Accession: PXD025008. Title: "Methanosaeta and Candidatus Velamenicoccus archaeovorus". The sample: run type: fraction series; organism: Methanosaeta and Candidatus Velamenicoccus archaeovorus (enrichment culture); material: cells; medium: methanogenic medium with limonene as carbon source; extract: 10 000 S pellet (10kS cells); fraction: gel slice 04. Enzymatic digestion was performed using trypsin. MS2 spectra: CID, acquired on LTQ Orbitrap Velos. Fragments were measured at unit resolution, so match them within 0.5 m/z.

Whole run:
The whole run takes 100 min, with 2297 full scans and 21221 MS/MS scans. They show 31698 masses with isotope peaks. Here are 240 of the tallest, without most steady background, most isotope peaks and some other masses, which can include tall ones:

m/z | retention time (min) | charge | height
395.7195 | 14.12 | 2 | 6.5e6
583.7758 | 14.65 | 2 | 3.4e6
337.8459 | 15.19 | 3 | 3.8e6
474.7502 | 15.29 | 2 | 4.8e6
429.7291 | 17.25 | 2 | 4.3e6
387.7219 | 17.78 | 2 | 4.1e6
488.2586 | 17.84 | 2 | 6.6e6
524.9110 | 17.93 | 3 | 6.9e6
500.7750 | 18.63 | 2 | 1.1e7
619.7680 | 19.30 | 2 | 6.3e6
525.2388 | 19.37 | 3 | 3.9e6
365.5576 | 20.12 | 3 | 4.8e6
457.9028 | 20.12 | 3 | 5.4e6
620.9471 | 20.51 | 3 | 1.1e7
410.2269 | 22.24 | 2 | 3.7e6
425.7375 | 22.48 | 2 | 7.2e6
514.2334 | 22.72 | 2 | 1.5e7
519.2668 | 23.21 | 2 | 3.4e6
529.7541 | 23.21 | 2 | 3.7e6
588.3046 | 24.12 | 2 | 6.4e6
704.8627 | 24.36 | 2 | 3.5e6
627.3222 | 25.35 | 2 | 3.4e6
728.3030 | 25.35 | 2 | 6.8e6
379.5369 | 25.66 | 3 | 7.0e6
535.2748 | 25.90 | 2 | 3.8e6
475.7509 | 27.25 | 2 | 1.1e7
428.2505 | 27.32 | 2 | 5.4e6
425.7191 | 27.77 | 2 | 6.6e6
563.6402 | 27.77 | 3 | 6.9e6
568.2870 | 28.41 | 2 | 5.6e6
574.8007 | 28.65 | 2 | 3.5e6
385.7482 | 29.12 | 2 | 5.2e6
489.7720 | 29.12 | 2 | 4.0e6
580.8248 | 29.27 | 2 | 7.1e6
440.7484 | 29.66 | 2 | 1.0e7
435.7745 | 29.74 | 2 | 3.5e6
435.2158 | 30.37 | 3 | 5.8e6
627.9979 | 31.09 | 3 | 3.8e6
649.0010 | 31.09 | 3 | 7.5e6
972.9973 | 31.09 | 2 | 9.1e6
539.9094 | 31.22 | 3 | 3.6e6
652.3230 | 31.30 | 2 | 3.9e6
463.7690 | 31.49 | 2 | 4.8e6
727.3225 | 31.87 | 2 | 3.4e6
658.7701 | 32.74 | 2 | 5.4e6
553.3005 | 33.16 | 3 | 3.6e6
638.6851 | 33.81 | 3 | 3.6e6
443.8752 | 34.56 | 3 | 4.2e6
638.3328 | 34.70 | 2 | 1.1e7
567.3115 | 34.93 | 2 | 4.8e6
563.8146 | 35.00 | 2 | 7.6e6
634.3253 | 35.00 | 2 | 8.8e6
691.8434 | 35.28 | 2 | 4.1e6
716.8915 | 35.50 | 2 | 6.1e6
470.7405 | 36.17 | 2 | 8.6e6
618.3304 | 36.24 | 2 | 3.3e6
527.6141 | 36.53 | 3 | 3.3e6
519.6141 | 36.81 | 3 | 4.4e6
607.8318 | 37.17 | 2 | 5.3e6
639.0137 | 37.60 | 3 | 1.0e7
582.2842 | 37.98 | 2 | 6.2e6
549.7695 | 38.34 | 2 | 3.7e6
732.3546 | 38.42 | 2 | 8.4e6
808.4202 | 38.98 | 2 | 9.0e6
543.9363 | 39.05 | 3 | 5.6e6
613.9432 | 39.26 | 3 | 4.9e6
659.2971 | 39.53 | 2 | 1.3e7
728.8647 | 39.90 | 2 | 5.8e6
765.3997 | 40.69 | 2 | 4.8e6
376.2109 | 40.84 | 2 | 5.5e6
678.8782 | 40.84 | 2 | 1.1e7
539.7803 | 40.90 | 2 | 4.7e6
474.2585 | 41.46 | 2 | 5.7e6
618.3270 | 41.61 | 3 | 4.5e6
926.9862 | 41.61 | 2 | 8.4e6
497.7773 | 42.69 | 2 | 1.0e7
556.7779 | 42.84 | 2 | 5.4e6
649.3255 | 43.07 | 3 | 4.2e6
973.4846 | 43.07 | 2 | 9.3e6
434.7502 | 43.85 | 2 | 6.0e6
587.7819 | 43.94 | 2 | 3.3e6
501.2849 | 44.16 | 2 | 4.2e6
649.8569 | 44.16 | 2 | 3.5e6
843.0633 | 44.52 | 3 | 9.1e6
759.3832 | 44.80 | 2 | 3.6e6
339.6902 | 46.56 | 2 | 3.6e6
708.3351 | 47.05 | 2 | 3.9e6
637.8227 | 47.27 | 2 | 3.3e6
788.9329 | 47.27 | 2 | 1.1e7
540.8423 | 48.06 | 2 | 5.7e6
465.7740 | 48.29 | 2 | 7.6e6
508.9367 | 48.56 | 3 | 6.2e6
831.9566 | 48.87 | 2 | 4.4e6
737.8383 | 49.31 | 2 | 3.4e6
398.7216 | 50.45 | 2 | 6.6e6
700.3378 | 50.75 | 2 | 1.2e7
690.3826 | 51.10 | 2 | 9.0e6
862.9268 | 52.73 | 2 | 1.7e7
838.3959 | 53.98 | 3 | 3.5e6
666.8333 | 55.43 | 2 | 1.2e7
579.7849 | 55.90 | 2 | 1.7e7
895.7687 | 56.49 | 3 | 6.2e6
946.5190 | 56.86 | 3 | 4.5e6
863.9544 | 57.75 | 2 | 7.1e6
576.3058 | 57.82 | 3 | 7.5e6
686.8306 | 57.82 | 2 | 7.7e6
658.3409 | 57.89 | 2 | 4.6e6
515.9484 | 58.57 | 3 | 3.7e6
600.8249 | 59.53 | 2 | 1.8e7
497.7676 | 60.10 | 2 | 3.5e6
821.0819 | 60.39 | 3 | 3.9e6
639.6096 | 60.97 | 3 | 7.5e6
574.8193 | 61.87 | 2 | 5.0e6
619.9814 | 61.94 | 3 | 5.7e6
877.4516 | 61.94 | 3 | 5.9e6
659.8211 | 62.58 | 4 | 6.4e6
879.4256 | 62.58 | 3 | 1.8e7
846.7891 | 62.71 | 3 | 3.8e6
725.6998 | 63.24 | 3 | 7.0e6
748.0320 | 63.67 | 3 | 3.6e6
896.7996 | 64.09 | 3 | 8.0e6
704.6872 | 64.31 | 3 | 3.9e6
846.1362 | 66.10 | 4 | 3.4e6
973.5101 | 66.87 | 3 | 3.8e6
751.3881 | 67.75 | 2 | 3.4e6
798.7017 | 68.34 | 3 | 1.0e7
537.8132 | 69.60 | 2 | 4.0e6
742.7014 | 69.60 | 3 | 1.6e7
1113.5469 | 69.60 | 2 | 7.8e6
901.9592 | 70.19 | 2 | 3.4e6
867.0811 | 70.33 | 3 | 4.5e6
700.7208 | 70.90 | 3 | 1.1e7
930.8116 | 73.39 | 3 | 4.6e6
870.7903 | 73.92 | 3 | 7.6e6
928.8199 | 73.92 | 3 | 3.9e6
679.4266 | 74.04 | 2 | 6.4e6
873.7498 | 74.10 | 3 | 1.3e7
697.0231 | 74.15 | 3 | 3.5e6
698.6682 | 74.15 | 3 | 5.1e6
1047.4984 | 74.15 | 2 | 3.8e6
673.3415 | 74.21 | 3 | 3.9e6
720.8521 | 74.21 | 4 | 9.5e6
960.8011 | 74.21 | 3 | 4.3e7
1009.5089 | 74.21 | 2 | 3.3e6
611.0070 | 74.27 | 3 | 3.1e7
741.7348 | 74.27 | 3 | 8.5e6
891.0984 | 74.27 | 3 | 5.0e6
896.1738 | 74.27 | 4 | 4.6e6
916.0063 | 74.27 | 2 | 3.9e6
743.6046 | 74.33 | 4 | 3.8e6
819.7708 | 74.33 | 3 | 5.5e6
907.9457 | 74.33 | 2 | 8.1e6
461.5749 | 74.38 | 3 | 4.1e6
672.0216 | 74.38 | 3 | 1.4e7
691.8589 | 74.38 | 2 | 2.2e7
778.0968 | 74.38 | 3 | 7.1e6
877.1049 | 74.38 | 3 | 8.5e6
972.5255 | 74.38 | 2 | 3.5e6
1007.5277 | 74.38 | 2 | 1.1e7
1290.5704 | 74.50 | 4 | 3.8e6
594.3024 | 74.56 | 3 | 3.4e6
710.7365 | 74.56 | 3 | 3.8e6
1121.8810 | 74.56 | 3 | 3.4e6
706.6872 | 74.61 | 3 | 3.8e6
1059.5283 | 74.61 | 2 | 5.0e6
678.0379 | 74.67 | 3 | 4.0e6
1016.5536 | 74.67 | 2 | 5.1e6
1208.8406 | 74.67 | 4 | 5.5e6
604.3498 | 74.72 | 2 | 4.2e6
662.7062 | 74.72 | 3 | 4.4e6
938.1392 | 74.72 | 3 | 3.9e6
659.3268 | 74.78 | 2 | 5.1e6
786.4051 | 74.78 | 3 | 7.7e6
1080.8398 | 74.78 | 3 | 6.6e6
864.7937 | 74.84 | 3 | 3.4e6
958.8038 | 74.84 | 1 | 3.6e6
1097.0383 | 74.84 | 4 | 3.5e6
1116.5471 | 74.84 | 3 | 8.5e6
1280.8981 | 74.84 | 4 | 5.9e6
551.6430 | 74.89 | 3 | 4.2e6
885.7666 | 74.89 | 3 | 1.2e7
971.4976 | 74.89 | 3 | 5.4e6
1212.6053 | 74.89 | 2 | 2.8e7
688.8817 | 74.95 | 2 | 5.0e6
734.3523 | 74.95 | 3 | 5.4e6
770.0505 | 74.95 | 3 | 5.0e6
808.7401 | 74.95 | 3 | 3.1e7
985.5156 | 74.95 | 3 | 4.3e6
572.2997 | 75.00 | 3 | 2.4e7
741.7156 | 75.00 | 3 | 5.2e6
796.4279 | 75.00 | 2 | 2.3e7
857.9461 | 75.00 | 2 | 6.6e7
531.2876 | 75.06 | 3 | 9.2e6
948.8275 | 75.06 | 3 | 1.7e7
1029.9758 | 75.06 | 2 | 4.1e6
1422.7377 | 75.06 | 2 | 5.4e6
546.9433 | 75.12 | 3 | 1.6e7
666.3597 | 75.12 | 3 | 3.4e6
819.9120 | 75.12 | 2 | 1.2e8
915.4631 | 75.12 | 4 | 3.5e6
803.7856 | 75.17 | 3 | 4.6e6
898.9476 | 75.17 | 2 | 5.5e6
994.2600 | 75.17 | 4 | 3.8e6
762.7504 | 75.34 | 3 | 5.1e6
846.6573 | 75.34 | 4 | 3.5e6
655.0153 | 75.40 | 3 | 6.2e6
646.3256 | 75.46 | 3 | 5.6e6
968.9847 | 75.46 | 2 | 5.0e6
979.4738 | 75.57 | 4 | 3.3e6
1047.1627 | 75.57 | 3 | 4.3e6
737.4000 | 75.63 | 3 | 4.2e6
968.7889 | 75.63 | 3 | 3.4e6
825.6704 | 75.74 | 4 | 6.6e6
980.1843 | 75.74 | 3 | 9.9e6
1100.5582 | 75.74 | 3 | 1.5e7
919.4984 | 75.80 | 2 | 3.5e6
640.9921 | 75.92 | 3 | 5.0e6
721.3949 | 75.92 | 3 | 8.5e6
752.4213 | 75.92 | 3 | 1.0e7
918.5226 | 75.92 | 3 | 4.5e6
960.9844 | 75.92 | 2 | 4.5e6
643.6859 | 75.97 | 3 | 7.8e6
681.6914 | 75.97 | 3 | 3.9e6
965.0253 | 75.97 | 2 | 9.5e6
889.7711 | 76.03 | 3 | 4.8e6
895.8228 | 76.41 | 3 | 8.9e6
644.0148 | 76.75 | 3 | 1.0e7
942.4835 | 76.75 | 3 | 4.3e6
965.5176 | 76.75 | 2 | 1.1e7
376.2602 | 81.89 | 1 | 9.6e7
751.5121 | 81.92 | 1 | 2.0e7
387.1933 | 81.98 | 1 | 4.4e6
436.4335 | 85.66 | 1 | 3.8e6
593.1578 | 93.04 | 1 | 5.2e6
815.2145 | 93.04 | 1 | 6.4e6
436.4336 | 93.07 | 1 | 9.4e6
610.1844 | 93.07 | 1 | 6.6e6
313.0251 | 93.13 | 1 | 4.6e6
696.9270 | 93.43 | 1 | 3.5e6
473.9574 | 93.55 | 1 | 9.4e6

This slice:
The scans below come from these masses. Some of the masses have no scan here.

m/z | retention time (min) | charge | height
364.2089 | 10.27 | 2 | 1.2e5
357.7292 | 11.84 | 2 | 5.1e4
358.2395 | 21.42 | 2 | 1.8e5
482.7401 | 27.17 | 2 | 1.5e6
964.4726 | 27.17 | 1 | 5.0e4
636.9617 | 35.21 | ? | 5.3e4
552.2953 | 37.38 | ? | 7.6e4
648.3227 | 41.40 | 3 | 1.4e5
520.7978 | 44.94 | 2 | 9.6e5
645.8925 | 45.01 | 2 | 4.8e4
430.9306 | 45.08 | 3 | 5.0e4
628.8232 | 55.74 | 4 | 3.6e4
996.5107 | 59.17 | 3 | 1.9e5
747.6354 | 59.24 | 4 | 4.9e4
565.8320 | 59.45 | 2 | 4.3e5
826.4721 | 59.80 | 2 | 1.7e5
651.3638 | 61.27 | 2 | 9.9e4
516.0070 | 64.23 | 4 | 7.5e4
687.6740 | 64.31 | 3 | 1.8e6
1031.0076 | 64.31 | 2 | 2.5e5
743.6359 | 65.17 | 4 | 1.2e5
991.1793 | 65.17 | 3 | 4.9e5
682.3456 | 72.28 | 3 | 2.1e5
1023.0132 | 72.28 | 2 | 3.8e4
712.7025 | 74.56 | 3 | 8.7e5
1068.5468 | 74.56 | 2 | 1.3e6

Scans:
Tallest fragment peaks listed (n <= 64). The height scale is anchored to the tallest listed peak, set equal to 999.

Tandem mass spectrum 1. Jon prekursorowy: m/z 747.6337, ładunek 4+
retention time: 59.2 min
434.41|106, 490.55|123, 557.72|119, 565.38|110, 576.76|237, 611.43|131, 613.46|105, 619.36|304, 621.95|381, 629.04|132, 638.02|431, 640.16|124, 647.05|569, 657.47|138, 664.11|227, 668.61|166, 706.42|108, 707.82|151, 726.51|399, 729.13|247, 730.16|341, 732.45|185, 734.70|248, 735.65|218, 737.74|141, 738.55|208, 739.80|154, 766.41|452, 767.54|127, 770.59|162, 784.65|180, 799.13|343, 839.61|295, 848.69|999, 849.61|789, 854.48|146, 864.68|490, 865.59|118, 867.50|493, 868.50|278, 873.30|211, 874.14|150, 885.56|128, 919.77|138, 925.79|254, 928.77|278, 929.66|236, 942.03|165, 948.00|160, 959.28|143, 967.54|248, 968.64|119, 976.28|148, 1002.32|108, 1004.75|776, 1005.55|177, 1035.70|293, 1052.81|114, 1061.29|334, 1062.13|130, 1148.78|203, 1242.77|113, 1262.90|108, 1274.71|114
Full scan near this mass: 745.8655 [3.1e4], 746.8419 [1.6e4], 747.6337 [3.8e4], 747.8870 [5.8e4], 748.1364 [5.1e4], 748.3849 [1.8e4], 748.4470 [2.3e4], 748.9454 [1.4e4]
Ions assigned:
ion	m/z
y_5	619.36
y_6 +F	766.41
y_7 +T	867.50
y_7(2+)	434.41
y_12(2+)	647.05
b_8	854.48
b_9 +I	967.54
b_11 +M[+15.9949]Q	1242.77
b_11(2+)	621.95
b_13(2+) +PQ	734.70
b_14(2+) +E	799.13
b_15(2+) +V	848.69
b_17(2+) +PG	925.79
b_18(2+) +T	976.28
b_19(2+) +G	1004.75
b_20(2+) +I	1061.29
y_12-18	1274.71
b_15-18(2+)	839.61
y_6 13C	767.54
y_7 13C	868.50
b_9 13C	968.64
Possible sequences:
#1 GQYGHVVLIM[+15.9949]QPQEVPGTGITFEETLK	99%

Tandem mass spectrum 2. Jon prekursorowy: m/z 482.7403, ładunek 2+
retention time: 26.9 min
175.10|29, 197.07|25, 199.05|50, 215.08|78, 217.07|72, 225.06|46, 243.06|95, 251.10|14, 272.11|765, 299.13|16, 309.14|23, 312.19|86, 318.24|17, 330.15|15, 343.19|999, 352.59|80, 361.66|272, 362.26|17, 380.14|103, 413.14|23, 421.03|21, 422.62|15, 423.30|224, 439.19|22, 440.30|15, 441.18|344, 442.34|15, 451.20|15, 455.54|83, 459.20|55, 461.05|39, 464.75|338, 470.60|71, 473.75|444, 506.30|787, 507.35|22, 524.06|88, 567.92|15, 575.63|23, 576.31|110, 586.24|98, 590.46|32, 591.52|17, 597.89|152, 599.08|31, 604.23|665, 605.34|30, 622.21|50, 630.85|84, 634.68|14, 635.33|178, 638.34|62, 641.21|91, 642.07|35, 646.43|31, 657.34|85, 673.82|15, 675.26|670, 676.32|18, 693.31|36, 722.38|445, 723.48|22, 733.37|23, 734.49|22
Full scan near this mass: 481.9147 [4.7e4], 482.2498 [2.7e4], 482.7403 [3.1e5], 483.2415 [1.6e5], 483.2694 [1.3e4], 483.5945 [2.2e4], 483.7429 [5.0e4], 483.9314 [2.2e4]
Ions assigned:
ion	m/z
y_1 +R	175.10
y_2 +P	272.11
y_3 +A	343.19
y_4 +Y	506.30
y_5 +E	635.33
y_6 +S	722.38
y_6(2+)	361.66
b_2 +EL	243.06
b_4 +SE	459.20
b_5 +Y	622.21
b_6 +A	693.31
b_2-18	225.06
b_3-18	312.19
b_4-18	441.18
b_5-18	604.23
b_6-18	675.26
a_2	215.08
prec-18(2+)	473.75
b_4-18 13C	442.34
y_4 13C	507.35
b_5-18 13C	605.34
b_6-18 13C	676.32
y_6 13C	723.48
Possible sequences:
#1 ELSEYAPR	99%

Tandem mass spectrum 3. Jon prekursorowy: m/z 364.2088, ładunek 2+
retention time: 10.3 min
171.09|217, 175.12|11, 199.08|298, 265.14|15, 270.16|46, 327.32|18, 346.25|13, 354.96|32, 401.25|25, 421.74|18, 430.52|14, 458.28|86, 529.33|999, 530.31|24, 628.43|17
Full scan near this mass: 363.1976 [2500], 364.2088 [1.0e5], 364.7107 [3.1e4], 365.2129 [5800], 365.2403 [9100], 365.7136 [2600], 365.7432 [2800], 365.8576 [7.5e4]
Ions assigned:
ion	m/z
y_1 +R	175.12
y_3 +PE	401.25
y_4 +G	458.28
y_5 +A	529.33
b_2 +VV	199.08
b_3 +A	270.16
b_4 +G	327.32
a_2	171.09
y_5 13C	530.31
Possible sequences:
#1 VVAGPER	99%

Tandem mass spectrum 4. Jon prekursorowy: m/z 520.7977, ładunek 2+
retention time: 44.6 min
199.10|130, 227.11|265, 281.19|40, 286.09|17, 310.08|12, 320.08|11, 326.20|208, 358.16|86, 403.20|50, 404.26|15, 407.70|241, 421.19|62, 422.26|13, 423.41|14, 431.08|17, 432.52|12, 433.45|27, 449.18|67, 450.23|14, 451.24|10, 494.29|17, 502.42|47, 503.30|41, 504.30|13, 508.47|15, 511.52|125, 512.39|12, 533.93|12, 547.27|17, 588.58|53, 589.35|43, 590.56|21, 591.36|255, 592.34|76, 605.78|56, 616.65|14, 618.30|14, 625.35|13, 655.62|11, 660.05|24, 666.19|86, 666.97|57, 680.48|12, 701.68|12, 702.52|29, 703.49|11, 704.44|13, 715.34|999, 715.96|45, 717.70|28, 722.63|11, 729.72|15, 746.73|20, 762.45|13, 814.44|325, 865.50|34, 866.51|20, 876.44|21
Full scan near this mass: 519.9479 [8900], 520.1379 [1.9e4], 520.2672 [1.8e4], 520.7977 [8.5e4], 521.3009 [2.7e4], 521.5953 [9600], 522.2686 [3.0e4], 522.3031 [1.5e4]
Ions assigned:
ion	m/z
y_6	715.34
y_6(2+)	358.16
y_7 +V	814.44
y_7(2+)	407.70
b_2 +II	227.11
b_3 +V	326.20
a_2	199.10
prec-18(2+)	511.52
Possible sequences:
#1 IIVPAWEGR	99%

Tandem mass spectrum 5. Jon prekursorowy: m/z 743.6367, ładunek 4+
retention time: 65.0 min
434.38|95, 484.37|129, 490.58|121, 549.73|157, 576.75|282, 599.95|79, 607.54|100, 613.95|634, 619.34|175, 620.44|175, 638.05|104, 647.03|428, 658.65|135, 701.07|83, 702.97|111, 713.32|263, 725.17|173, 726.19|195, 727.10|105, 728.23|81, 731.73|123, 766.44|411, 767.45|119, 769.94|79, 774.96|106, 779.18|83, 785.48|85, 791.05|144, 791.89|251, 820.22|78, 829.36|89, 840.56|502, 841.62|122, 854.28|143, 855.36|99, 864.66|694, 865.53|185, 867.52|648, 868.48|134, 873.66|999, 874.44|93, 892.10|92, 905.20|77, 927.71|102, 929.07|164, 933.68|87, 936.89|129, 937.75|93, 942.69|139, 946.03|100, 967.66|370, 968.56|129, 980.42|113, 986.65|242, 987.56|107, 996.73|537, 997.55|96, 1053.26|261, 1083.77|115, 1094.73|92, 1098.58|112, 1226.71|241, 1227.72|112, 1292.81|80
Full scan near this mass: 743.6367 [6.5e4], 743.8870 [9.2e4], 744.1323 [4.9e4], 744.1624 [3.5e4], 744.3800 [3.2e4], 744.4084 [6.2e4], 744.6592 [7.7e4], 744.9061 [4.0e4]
Against scan 1, this peptide measures about 15.99 Da lighter. The peaks in common include scan 1's b_9, y_5, y_6, y_7, y_7(2+) and y_12(2+). Moved by the same mass, divided by the ion's charge: scan 1's b_11 to 1226.71, b_11(2+) to 613.95, b_14(2+) to 791.05, b_15(2+) to 840.56, b_19(2+) to 996.73.
Ions assigned:
ion	m/z
y_5	619.34
y_6 +F	766.44
y_7 +T	867.52
y_7(2+)	434.38
y_12	1292.81
y_12(2+)	647.03
y_16(2+)	873.66
b_9	967.66
b_9(2+)	484.37
b_10 +M	1098.58
b_11 +Q	1226.71
b_11(2+)	613.95
b_14(2+) +PQE	791.05
b_15(2+) +V	840.56
b_19(2+)	996.73
b_20(2+) +I	1053.26
y_16-18(2+)	864.66
b_21-18(2+)	1094.73
y_6 13C	767.45
y_7 13C	868.48
b_9 13C	968.56
b_11 13C	1227.72
Possible sequences:
#1 GQYGHVVLIMQPQEVPGTGITFEETLK	99%

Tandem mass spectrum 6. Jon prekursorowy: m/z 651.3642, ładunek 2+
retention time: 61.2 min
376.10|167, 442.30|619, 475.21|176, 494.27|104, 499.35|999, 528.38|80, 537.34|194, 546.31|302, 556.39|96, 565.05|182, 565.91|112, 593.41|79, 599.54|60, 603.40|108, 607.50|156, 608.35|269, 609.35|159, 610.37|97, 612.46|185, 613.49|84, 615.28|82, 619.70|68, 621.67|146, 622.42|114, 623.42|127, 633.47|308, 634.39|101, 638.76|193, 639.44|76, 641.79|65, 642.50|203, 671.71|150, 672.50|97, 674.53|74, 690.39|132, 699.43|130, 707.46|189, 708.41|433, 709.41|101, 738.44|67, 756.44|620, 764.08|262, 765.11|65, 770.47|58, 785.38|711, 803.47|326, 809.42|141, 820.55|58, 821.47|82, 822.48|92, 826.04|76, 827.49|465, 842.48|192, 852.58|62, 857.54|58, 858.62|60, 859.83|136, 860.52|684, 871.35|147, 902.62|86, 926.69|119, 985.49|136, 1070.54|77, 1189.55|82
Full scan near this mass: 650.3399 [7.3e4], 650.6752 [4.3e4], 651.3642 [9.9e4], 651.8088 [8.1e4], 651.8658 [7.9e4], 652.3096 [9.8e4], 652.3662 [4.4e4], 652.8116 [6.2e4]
Ions assigned:
ion	m/z
y_4	442.30
y_5 +G	499.35
y_6 +I	612.46
y_7 +S	699.43
y_8 +G	756.44
y_9 +A	827.49
y_10 +V	926.69
y_11(2+) +F	537.34
b_3 +DIF	376.10
b_4 +V	475.21
b_5 +A	546.31
b_6 +G	603.40
b_7 +S	690.39
b_8 +I	803.47
b_9 +G	860.52
b_11 +PL	1070.54
y_8-18	738.44
b_5-18	528.38
b_8-18	785.38
b_9-18	842.48
prec-18(2+)	642.50
y_6 13C	613.49
Possible sequences:
#1 DIFVAGSIGPLGR	99%

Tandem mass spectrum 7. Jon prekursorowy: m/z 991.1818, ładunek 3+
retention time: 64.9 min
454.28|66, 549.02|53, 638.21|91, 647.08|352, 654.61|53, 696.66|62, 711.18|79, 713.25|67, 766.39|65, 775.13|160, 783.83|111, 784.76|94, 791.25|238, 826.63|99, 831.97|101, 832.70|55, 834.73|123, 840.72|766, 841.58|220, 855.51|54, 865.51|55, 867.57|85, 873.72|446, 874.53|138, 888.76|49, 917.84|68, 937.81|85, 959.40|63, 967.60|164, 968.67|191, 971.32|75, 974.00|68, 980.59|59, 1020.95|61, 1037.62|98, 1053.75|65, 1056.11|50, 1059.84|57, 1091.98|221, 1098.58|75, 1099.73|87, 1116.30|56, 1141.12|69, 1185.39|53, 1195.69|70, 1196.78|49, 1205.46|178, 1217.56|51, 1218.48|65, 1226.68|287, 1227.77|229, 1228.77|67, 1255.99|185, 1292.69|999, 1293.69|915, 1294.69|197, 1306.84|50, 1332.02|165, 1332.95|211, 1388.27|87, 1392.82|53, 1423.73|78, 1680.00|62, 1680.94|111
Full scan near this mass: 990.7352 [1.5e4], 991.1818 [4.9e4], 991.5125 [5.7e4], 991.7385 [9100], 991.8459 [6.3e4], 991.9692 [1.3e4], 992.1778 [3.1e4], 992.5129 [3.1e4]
Same neutral mass as scan 5, in a different charge state and at about the same time. The peaks in common include scan 5's b_11, b_14(2+), b_15(2+), y_6, y_7, y_12, y_12(2+) and y_16(2+).
Ions assigned:
ion	m/z
y_6	766.39
y_7 +T	867.57
y_8 +I	980.59
y_9 +G	1037.62
y_11 +GT	1195.69
y_12 +P	1292.69
y_12(2+)	647.08
y_13(2+) +V	696.66
y_16(2+) +PQE	873.72
y_17(2+) +Q	937.81
y_19(2+) +IM	1059.84
y_20(2+) +L	1116.30
b_9	967.60
b_10 +M	1098.58
b_11 +Q	1226.68
b_14(2+) +PQE	791.25
b_15 +V	1680.00
b_15(2+)	840.72
b_17(2+) +PG	917.84
y_11 13C	1196.78
b_11 13C	1227.77
y_12 13C	1293.69
Possible sequences:
#1 GQYGHVVLIMQPQEVPGTGITFEETLK	99%

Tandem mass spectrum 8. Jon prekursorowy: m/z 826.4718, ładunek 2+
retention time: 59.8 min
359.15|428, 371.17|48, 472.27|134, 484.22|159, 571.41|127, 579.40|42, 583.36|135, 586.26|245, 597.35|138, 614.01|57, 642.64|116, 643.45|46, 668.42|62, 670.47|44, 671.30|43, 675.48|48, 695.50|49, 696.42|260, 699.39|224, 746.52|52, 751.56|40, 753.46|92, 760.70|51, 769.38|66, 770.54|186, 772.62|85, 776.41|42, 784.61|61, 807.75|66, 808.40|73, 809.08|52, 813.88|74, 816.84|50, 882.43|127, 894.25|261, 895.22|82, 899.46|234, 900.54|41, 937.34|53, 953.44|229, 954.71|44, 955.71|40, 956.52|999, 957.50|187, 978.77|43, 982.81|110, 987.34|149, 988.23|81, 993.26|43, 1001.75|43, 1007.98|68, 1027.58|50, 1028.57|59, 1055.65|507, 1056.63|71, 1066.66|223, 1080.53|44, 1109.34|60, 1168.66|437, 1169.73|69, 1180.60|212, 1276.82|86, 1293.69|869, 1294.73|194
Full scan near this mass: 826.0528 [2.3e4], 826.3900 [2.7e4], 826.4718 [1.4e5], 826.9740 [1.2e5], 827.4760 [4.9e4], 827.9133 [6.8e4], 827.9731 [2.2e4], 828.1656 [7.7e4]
Ions assigned:
ion	m/z
y_3 +PSR	359.15
y_4 +I	472.27
y_5 +N	586.26
y_6 +I	699.39
y_7 +A	770.54
y_8 +E	899.46
y_9 +G	956.52
y_10 +V	1055.65
y_11 +I	1168.66
b_4	371.17
b_5 +I	484.22
b_6 +I	597.35
b_7 +V	696.42
b_8 +G	753.46
b_9 +E	882.43
b_10 +A	953.44
b_11 +I	1066.66
b_12 +N	1180.60
b_13 +I	1293.69
b_6-18	579.40
a_7	668.42
y_8 13C	900.54
y_9 13C	957.50
y_10 13C	1056.63
y_11 13C	1169.73
b_13 13C	1294.73
Possible sequences:
#1 IGEAIIVGEAINIPSR	99%

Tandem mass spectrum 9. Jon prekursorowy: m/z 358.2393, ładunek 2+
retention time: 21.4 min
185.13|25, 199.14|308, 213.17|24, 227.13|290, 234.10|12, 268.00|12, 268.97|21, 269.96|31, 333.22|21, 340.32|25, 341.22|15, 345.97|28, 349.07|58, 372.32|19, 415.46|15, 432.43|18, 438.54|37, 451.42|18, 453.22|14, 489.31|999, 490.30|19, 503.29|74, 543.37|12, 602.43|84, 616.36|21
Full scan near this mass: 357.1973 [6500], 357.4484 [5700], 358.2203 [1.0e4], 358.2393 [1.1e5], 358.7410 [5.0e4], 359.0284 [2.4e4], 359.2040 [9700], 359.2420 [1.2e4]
Ions assigned:
ion	m/z
y_2 +SK	234.10
y_3 +V	333.22
y_5 +GV	489.31
y_6 +I	602.43
b_2 +II	227.13
a_2	199.14
y_5 13C	490.30
Possible sequences:
#1 IIGVVSK	99%

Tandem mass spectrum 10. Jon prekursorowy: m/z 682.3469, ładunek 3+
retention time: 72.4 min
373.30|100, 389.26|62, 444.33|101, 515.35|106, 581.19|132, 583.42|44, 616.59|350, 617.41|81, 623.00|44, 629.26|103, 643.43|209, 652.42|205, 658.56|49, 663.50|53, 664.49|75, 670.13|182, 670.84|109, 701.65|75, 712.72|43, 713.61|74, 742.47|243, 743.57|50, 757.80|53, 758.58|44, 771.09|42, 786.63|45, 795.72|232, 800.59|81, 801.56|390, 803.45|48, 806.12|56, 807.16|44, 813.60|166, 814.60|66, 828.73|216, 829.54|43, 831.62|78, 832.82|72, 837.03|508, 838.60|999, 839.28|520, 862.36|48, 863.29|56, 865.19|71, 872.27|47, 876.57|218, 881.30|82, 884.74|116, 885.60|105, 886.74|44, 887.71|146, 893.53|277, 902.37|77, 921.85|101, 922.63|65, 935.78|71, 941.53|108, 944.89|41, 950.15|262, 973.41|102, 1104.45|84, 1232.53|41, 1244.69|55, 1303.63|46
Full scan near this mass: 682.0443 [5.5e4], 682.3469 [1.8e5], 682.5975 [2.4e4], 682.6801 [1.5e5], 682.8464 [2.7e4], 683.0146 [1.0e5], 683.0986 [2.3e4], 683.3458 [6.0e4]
Ions assigned:
ion	m/z
y_3 +IIK	373.30
y_4 +A	444.33
y_5 +A	515.35
y_6 +Q	643.43
y_7 +V	742.47
y_8 +A	813.60
y_10 +GA	941.53
y_16(2+)	838.60
y_17(2+) +P	887.71
y_18(2+) +D	944.89
b_6	629.26
b_7 +C[+71.0371]	803.45
b_8 +V	902.37
b_9 +A	973.41
b_10 +M	1104.45
b_11(2+) +G	581.19
b_12 +A	1232.53
b_12(2+)	616.59
b_13 +A	1303.63
b_13(2+)	652.42
b_16(2+) +VQA	801.56
b_17(2+) +A	837.03
b_18(2+) +I	893.53
b_19(2+) +I	950.15
y_7 13C	743.57
y_8 13C	814.60
Possible sequences:
#1 GVDPMEC[+71.0371]VAMGAAVQAAIIK	99%

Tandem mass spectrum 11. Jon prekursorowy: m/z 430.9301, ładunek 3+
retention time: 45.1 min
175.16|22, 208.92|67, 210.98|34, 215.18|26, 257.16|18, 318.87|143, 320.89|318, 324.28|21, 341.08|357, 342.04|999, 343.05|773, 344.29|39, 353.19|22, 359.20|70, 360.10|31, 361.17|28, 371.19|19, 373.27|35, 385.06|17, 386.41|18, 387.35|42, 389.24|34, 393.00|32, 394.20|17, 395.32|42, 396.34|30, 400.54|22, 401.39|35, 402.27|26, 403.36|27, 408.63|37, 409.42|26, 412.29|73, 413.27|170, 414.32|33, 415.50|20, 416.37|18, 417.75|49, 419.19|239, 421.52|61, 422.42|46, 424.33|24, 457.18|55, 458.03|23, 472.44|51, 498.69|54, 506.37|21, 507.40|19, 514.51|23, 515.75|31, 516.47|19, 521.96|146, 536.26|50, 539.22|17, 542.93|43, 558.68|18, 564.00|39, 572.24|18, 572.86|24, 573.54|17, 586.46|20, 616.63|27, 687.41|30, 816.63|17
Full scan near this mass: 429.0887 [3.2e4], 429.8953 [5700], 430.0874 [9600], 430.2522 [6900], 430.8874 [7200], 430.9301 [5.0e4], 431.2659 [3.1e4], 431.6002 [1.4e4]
Ions assigned:
ion	m/z
y_3 +LLK	373.27
y_4 +V	472.44
a_2	215.18
Possible sequences:
#1 KNTIFTNVLLK	90%

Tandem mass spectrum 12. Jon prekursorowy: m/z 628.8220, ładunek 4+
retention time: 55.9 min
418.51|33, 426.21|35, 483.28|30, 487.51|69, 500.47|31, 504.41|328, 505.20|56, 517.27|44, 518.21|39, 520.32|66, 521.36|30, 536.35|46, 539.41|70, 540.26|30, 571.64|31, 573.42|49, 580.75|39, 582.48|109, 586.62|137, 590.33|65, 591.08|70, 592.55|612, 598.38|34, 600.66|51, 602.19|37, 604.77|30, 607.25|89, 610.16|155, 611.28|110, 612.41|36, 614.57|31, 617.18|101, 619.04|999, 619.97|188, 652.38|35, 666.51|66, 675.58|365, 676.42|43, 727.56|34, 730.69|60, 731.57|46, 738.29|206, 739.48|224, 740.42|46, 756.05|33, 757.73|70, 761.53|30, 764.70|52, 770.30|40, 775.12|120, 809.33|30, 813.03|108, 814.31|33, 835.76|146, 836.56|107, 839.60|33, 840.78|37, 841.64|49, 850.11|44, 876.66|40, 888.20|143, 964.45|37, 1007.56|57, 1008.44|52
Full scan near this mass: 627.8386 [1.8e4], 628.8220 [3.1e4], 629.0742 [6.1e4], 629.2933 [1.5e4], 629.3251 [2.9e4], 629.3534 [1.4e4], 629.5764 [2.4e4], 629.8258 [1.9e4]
Ions assigned:
ion	m/z
y_12(2+)	619.04
y_13(2+) +L	675.58
y_14(2+) +Q	739.48
y_15(2+) +A	775.12
y_17(2+) +PE	888.20
y_17(3+)	592.55
b_4	520.32
b_5 +S	607.25
b_6 +M	738.29
b_8 +PE	964.45
b_10(2+) +AQ	582.48
y_12-18(2+)	610.16
y_6 or y_17-18(3+)	586.62
b_4 13C	521.36
Possible sequences:
#1 LKYDSMPEAQLGTLEIHGPIDGK	99%

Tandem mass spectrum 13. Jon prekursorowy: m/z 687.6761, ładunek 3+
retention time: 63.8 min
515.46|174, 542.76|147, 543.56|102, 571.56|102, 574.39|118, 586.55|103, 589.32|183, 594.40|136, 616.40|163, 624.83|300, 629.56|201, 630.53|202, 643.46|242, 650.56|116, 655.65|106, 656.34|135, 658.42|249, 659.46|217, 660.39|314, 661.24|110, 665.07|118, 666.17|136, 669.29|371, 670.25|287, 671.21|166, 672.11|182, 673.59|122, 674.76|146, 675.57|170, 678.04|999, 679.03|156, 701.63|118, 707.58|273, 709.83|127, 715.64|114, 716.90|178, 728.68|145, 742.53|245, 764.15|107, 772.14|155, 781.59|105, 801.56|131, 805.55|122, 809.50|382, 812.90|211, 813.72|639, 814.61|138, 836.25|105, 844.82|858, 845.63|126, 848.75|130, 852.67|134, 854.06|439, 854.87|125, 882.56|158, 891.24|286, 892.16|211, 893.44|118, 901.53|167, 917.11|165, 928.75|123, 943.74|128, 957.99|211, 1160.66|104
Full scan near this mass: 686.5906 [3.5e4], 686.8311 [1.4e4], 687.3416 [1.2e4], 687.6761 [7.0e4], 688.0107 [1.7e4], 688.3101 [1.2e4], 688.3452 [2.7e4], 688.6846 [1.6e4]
Relative to scan 10, this peptide measures about 15.99 Da heavier. Recurring here: scan 10's y_5, y_6, y_7 and y_8. Moved by the same mass, divided by the ion's charge: scan 10's b_11(2+) to 589.32, b_12(2+) to 624.83, b_13(2+) to 660.39, b_16(2+) to 809.50, b_17(2+) to 844.82.
Ions assigned:
ion	m/z
y_5	515.46
y_6 +Q	643.46
y_7 +V	742.53
y_8 +A	813.72
y_14(2+)	716.90
y_15(2+) +E	781.59
b_11(2+)	589.32
b_12(2+) +A	624.83
b_13(2+) +A	660.39
b_16(2+) +VQA	809.50
b_17(2+) +A	844.82
b_18(2+) +I	901.53
y_8 13C	814.61
Possible sequences:
#1 GVDPMEC[+71.0371]VAM[+15.9949]GAAVQAAIIK	85%

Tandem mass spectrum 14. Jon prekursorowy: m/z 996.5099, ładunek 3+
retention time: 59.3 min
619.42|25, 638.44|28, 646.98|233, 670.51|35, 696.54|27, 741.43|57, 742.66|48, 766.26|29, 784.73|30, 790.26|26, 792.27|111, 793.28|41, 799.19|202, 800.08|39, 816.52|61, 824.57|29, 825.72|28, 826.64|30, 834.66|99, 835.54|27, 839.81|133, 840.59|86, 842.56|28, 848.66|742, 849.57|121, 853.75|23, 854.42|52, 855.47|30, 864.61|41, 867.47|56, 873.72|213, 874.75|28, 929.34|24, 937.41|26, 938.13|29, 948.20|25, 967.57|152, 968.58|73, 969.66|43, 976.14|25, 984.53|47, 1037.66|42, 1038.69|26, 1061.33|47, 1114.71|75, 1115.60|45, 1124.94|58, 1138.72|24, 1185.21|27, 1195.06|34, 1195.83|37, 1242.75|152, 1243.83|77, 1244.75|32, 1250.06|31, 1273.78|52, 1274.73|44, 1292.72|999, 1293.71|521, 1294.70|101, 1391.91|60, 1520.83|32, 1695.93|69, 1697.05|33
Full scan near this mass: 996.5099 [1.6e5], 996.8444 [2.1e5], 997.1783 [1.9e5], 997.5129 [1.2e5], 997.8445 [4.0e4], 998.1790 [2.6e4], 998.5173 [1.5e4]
Same neutral mass as scan 1, in a different charge state and at about the same time. Shared peaks include scan 1's b_11, b_14(2+), b_15(2+), b_18(2+), b_20(2+), y_5, y_7 and y_12(2+).
Ions assigned:
ion	m/z
y_5	619.42
y_7 +TF	867.47
y_9 +GI	1037.66
y_10 +T	1138.72
y_12 +PG	1292.72
y_12(2+)	646.98
y_13 +V	1391.91
y_13(2+)	696.54
y_14 +E	1520.83
y_16(2+) +PQ	873.72
b_7	741.43
b_8 +L	854.42
b_9 +I	967.57
b_10 +M[+15.9949]	1114.71
b_11 +Q	1242.75
b_12(2+) +P	670.51
b_14(2+) +QE	799.19
b_15 +V	1695.93
b_15(2+)	848.66
b_18(2+) +PGT	976.14
b_20(2+) +GI	1061.33
b_22(2+) +TF	1185.21
b_15-18(2+) or b_15-17(2+)	839.81
b_8 13C	855.47
b_9 13C	968.58
y_9 13C	1038.69
b_10 13C	1115.60
b_11 13C	1243.83
y_12 13C	1293.71
b_15 13C	1697.05
Possible sequences:
#1 GQYGHVVLIM[+15.9949]QPQEVPGTGITFEETLK	99%

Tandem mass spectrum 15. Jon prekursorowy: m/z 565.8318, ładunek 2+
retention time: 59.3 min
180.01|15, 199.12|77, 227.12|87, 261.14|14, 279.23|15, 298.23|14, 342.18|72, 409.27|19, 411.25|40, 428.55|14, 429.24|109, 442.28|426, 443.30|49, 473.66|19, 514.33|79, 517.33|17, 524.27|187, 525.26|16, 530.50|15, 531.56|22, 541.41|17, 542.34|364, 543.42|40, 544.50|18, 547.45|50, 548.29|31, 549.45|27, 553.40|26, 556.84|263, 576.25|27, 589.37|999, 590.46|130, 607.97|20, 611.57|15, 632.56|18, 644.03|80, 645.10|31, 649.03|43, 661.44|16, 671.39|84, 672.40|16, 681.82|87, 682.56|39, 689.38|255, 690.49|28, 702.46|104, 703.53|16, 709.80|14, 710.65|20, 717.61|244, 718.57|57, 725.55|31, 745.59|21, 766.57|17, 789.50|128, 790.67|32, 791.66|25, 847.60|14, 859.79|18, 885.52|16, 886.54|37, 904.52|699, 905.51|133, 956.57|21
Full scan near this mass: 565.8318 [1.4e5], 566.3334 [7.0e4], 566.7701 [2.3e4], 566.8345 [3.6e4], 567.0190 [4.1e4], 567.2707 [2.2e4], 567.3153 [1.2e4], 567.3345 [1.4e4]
Ions assigned:
ion	m/z
y_4	442.28
y_5 +F	589.37
y_6 +L	702.46
y_7 +S	789.50
y_8 +D	904.52
b_2 +LI	227.12
b_3 +D	342.18
b_4 +S	429.24
b_5 +L	542.34
b_6 +F	689.38
b_8 +PV	885.52
b_9 +A	956.57
y_8-18	886.54
b_4-18	411.25
b_5-18	524.27
b_6-18	671.39
a_2	199.12
a_5	514.33
prec-18(2+)	556.84
y_4 13C	443.30
b_5-18 13C	525.26
b_5 13C	543.42
y_5 13C	590.46
b_6-18 13C	672.40
b_6 13C	690.49
y_6 13C	703.53
y_7 13C	790.67
y_8 13C	905.51
Possible sequences:
#1 LIDSLFPVAR	99%

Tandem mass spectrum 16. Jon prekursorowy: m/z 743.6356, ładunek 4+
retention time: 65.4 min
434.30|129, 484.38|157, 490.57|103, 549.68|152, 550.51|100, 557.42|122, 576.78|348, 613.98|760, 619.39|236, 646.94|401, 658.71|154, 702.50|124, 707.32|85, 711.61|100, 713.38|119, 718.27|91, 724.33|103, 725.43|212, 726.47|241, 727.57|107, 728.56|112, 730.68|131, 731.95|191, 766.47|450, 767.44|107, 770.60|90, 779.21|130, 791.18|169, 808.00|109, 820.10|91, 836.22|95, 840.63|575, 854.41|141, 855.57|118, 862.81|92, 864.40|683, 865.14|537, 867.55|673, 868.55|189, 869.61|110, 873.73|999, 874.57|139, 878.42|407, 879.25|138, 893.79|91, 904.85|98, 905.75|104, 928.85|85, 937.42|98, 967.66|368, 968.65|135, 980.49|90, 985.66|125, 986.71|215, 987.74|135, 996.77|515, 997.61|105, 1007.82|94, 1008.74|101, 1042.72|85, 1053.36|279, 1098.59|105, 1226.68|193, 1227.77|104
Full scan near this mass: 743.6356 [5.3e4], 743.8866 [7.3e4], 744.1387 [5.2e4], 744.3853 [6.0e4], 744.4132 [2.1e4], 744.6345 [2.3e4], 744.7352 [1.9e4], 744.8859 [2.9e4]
Same precursor as scan 5 and at about the same time. Recurring here: that scan's b_19(2+), b_20(2+), y_5, y_6, y_7, y_7(2+), y_12(2+) and y_16(2+).
Ions assigned:
ion	m/z
y_5	619.39
y_6 +F	766.47
y_7 +T	867.55
y_7(2+)	434.30
y_8 +I	980.49
y_12(2+)	646.94
y_16(2+)	873.73
b_8	854.41
b_9 +I	967.66
b_9(2+)	484.38
b_10 +M	1098.59
b_11 +Q	1226.68
b_11(2+)	613.98
b_13(2+) +PQ	726.47
b_14(2+) +E	791.18
b_15(2+) +V	840.63
b_19(2+)	996.77
b_20(2+) +I	1053.36
y_6 13C	767.44
y_7 13C	868.55
b_9 13C	968.65
b_11 13C	1227.77
Possible sequences:
#1 GQYGHVVLIMQPQEVPGTGITFEETLK	90%

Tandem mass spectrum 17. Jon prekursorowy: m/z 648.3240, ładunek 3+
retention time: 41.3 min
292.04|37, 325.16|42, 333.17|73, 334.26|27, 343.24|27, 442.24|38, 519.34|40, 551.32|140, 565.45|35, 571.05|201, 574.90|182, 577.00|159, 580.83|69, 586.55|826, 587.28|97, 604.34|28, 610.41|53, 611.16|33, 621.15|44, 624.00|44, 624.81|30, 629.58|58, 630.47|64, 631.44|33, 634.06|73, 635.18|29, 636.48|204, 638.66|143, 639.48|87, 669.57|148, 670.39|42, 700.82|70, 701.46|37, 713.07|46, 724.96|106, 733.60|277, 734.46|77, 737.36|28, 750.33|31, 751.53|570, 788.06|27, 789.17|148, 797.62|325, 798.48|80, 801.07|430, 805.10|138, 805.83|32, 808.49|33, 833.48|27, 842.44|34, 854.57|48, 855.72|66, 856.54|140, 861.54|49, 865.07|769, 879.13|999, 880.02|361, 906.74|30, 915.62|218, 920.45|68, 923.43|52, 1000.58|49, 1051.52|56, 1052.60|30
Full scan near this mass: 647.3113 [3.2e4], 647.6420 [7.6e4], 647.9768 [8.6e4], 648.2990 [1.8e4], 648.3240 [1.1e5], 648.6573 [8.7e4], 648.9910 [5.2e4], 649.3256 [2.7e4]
Ions assigned:
ion	m/z
y_9(2+)	551.32
y_10(2+) +A	586.55
y_11(2+) +V	636.48
y_12(2+) +E	700.82
y_13(2+) +T	751.53
y_14(2+) +V	801.07
y_15(2+) +Q	865.07
y_15(3+)	577.00
y_16(2+) +T	915.62
b_3 +ITQ	343.24
b_4 +V	442.24
b_8	842.44
b_12(2+)	638.66
Possible sequences:
#1 ITQVTEVAGM[+15.9949]DDELHIR	99%

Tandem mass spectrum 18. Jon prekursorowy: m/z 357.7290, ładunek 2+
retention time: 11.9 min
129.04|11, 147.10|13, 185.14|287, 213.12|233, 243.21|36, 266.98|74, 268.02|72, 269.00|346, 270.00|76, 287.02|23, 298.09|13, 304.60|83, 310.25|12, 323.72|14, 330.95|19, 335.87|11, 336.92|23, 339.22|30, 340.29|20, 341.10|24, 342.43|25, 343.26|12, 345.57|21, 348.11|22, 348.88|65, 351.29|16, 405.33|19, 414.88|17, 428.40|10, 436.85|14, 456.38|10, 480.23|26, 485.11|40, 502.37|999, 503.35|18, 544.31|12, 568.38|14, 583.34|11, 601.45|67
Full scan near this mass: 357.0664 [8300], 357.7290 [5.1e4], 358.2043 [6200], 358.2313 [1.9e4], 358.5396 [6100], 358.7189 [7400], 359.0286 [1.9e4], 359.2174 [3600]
Ions assigned:
ion	m/z
y_5	502.37
y_6 +V	601.45
b_2 +LV	213.12
b_5-17	480.23
a_2	185.14
prec-18(2+)	348.88
y_5 13C	503.35
Possible sequences:
#1 LVGQVAK	90%

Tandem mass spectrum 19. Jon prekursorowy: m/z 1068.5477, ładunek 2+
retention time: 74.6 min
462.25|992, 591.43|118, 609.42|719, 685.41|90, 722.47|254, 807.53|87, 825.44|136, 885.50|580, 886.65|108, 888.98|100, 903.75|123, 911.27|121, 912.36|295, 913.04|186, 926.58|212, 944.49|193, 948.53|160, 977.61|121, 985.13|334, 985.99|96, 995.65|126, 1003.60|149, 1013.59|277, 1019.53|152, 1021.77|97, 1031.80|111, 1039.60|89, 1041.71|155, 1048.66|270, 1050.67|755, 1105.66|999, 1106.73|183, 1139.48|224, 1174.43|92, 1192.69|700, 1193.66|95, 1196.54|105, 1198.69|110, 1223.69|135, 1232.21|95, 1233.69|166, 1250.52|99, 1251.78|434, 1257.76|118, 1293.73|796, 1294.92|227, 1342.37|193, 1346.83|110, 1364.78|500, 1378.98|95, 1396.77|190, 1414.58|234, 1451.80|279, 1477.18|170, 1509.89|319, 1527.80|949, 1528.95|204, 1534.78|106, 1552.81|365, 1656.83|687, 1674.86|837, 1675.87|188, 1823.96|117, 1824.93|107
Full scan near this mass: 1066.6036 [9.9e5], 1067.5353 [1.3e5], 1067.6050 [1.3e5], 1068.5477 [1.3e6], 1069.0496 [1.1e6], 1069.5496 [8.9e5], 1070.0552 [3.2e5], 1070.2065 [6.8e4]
Ions assigned:
ion	m/z
y_4	462.25
y_5 +F	609.42
y_6 +I	722.47
y_7 +Y	885.50
y_8 +Y	1048.66
y_9 +G	1105.66
y_10 +S	1192.69
y_11 +T	1293.73
y_12 +A	1364.78
y_13 +S	1451.80
y_14 +T	1552.81
b_6	685.41
b_9 +SAT	944.49
b_12 +SGY	1251.78
b_14 +YI	1527.80
b_15 +F	1674.86
y_5-18	591.43
y_14-18	1534.78
b_8-18	825.44
b_9-18	926.58
b_10-18	1013.59
b_12-18	1233.69
b_13-18	1396.77
b_14-18	1509.89
b_15-18	1656.83
a_10	1003.60
a_12	1223.69
y_7 13C	886.65
y_9 13C	1106.73
y_10 13C	1193.66
y_11 13C	1294.92
b_14 13C	1528.95
b_15 13C	1675.87
Possible sequences:
#1 ELVLETSATSGYYIFPAFK	99%

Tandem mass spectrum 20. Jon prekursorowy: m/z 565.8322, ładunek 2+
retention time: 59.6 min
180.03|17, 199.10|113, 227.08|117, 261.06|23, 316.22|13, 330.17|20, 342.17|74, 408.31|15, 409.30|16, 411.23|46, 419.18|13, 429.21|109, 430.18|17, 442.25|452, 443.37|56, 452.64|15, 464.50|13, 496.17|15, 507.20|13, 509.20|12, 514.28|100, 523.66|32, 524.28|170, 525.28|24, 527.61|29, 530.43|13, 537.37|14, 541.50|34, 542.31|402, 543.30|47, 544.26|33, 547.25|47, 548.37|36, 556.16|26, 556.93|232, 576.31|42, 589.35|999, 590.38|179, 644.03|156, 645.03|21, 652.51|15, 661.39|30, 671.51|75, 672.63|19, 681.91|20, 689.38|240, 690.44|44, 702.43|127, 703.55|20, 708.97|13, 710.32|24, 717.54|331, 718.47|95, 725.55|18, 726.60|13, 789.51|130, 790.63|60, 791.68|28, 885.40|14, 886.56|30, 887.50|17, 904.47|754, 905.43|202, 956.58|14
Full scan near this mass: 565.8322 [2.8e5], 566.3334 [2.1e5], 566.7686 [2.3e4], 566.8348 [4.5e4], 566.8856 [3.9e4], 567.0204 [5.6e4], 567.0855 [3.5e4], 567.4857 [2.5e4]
The same precursor as scan 15 and at about the same time. The peaks in common include that scan's b_5, b_6, b_9, y_4, y_5, y_6, y_7 and y_8.
Ions assigned:
ion	m/z
y_4	442.25
y_5 +F	589.35
y_6 +L	702.43
y_7 +S	789.51
y_8 +D	904.47
b_2 +LI	227.08
b_3 +D	342.17
b_4 +S	429.21
b_5 +L	542.31
b_6 +F	689.38
b_9 +PVA	956.58
y_8-18	886.56
b_4-18	411.23
b_5-18	524.28
b_6-18	671.51
a_2	199.10
a_5	514.28
a_6	661.39
prec-18(2+)	556.93
b_4 13C	430.18
y_4 13C	443.37
b_5 13C	543.30
y_5 13C	590.38
b_6-18 13C	672.63
b_6 13C	690.44
y_6 13C	703.55
y_7 13C	790.63
y_8 13C	905.43
Possible sequences:
#1 LIDSLFPVAR	99%

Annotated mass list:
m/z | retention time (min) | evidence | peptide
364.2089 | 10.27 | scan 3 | VVAGPER
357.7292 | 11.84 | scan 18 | LVGQVAK
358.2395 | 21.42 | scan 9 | IIGVVSK
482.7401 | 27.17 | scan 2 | ELSEYAPR
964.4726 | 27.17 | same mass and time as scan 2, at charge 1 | ELSEYAPR
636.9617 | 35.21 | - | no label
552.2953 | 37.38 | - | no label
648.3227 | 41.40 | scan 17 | ITQVTEVAGM[+15.9949]DDELHIR
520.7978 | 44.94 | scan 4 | IIVPAWEGR
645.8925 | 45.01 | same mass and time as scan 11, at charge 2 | KNTIFTNVLLK
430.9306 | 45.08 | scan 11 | KNTIFTNVLLK
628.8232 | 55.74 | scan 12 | LKYDSMPEAQLGTLEIHGPIDGK
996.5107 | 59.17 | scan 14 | GQYGHVVLIM[+15.9949]QPQEVPGTGITFEETLK
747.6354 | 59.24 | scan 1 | GQYGHVVLIM[+15.9949]QPQEVPGTGITFEETLK
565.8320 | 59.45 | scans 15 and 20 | LIDSLFPVAR
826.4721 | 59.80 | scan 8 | IGEAIIVGEAINIPSR
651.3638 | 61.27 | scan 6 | DIFVAGSIGPLGR
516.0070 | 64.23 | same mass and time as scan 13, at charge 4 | GVDPMEC[+71.0371]VAM[+15.9949]GAAVQAAIIK
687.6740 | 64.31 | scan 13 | GVDPMEC[+71.0371]VAM[+15.9949]GAAVQAAIIK
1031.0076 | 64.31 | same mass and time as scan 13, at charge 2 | GVDPMEC[+71.0371]VAM[+15.9949]GAAVQAAIIK
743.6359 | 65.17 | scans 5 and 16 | GQYGHVVLIMQPQEVPGTGITFEETLK
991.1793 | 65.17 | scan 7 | GQYGHVVLIMQPQEVPGTGITFEETLK
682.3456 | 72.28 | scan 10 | GVDPMEC[+71.0371]VAMGAAVQAAIIK
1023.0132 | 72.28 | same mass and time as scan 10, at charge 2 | GVDPMEC[+71.0371]VAMGAAVQAAIIK
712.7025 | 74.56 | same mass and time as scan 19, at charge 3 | ELVLETSATSGYYIFPAFK
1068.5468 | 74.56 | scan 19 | ELVLETSATSGYYIFPAFK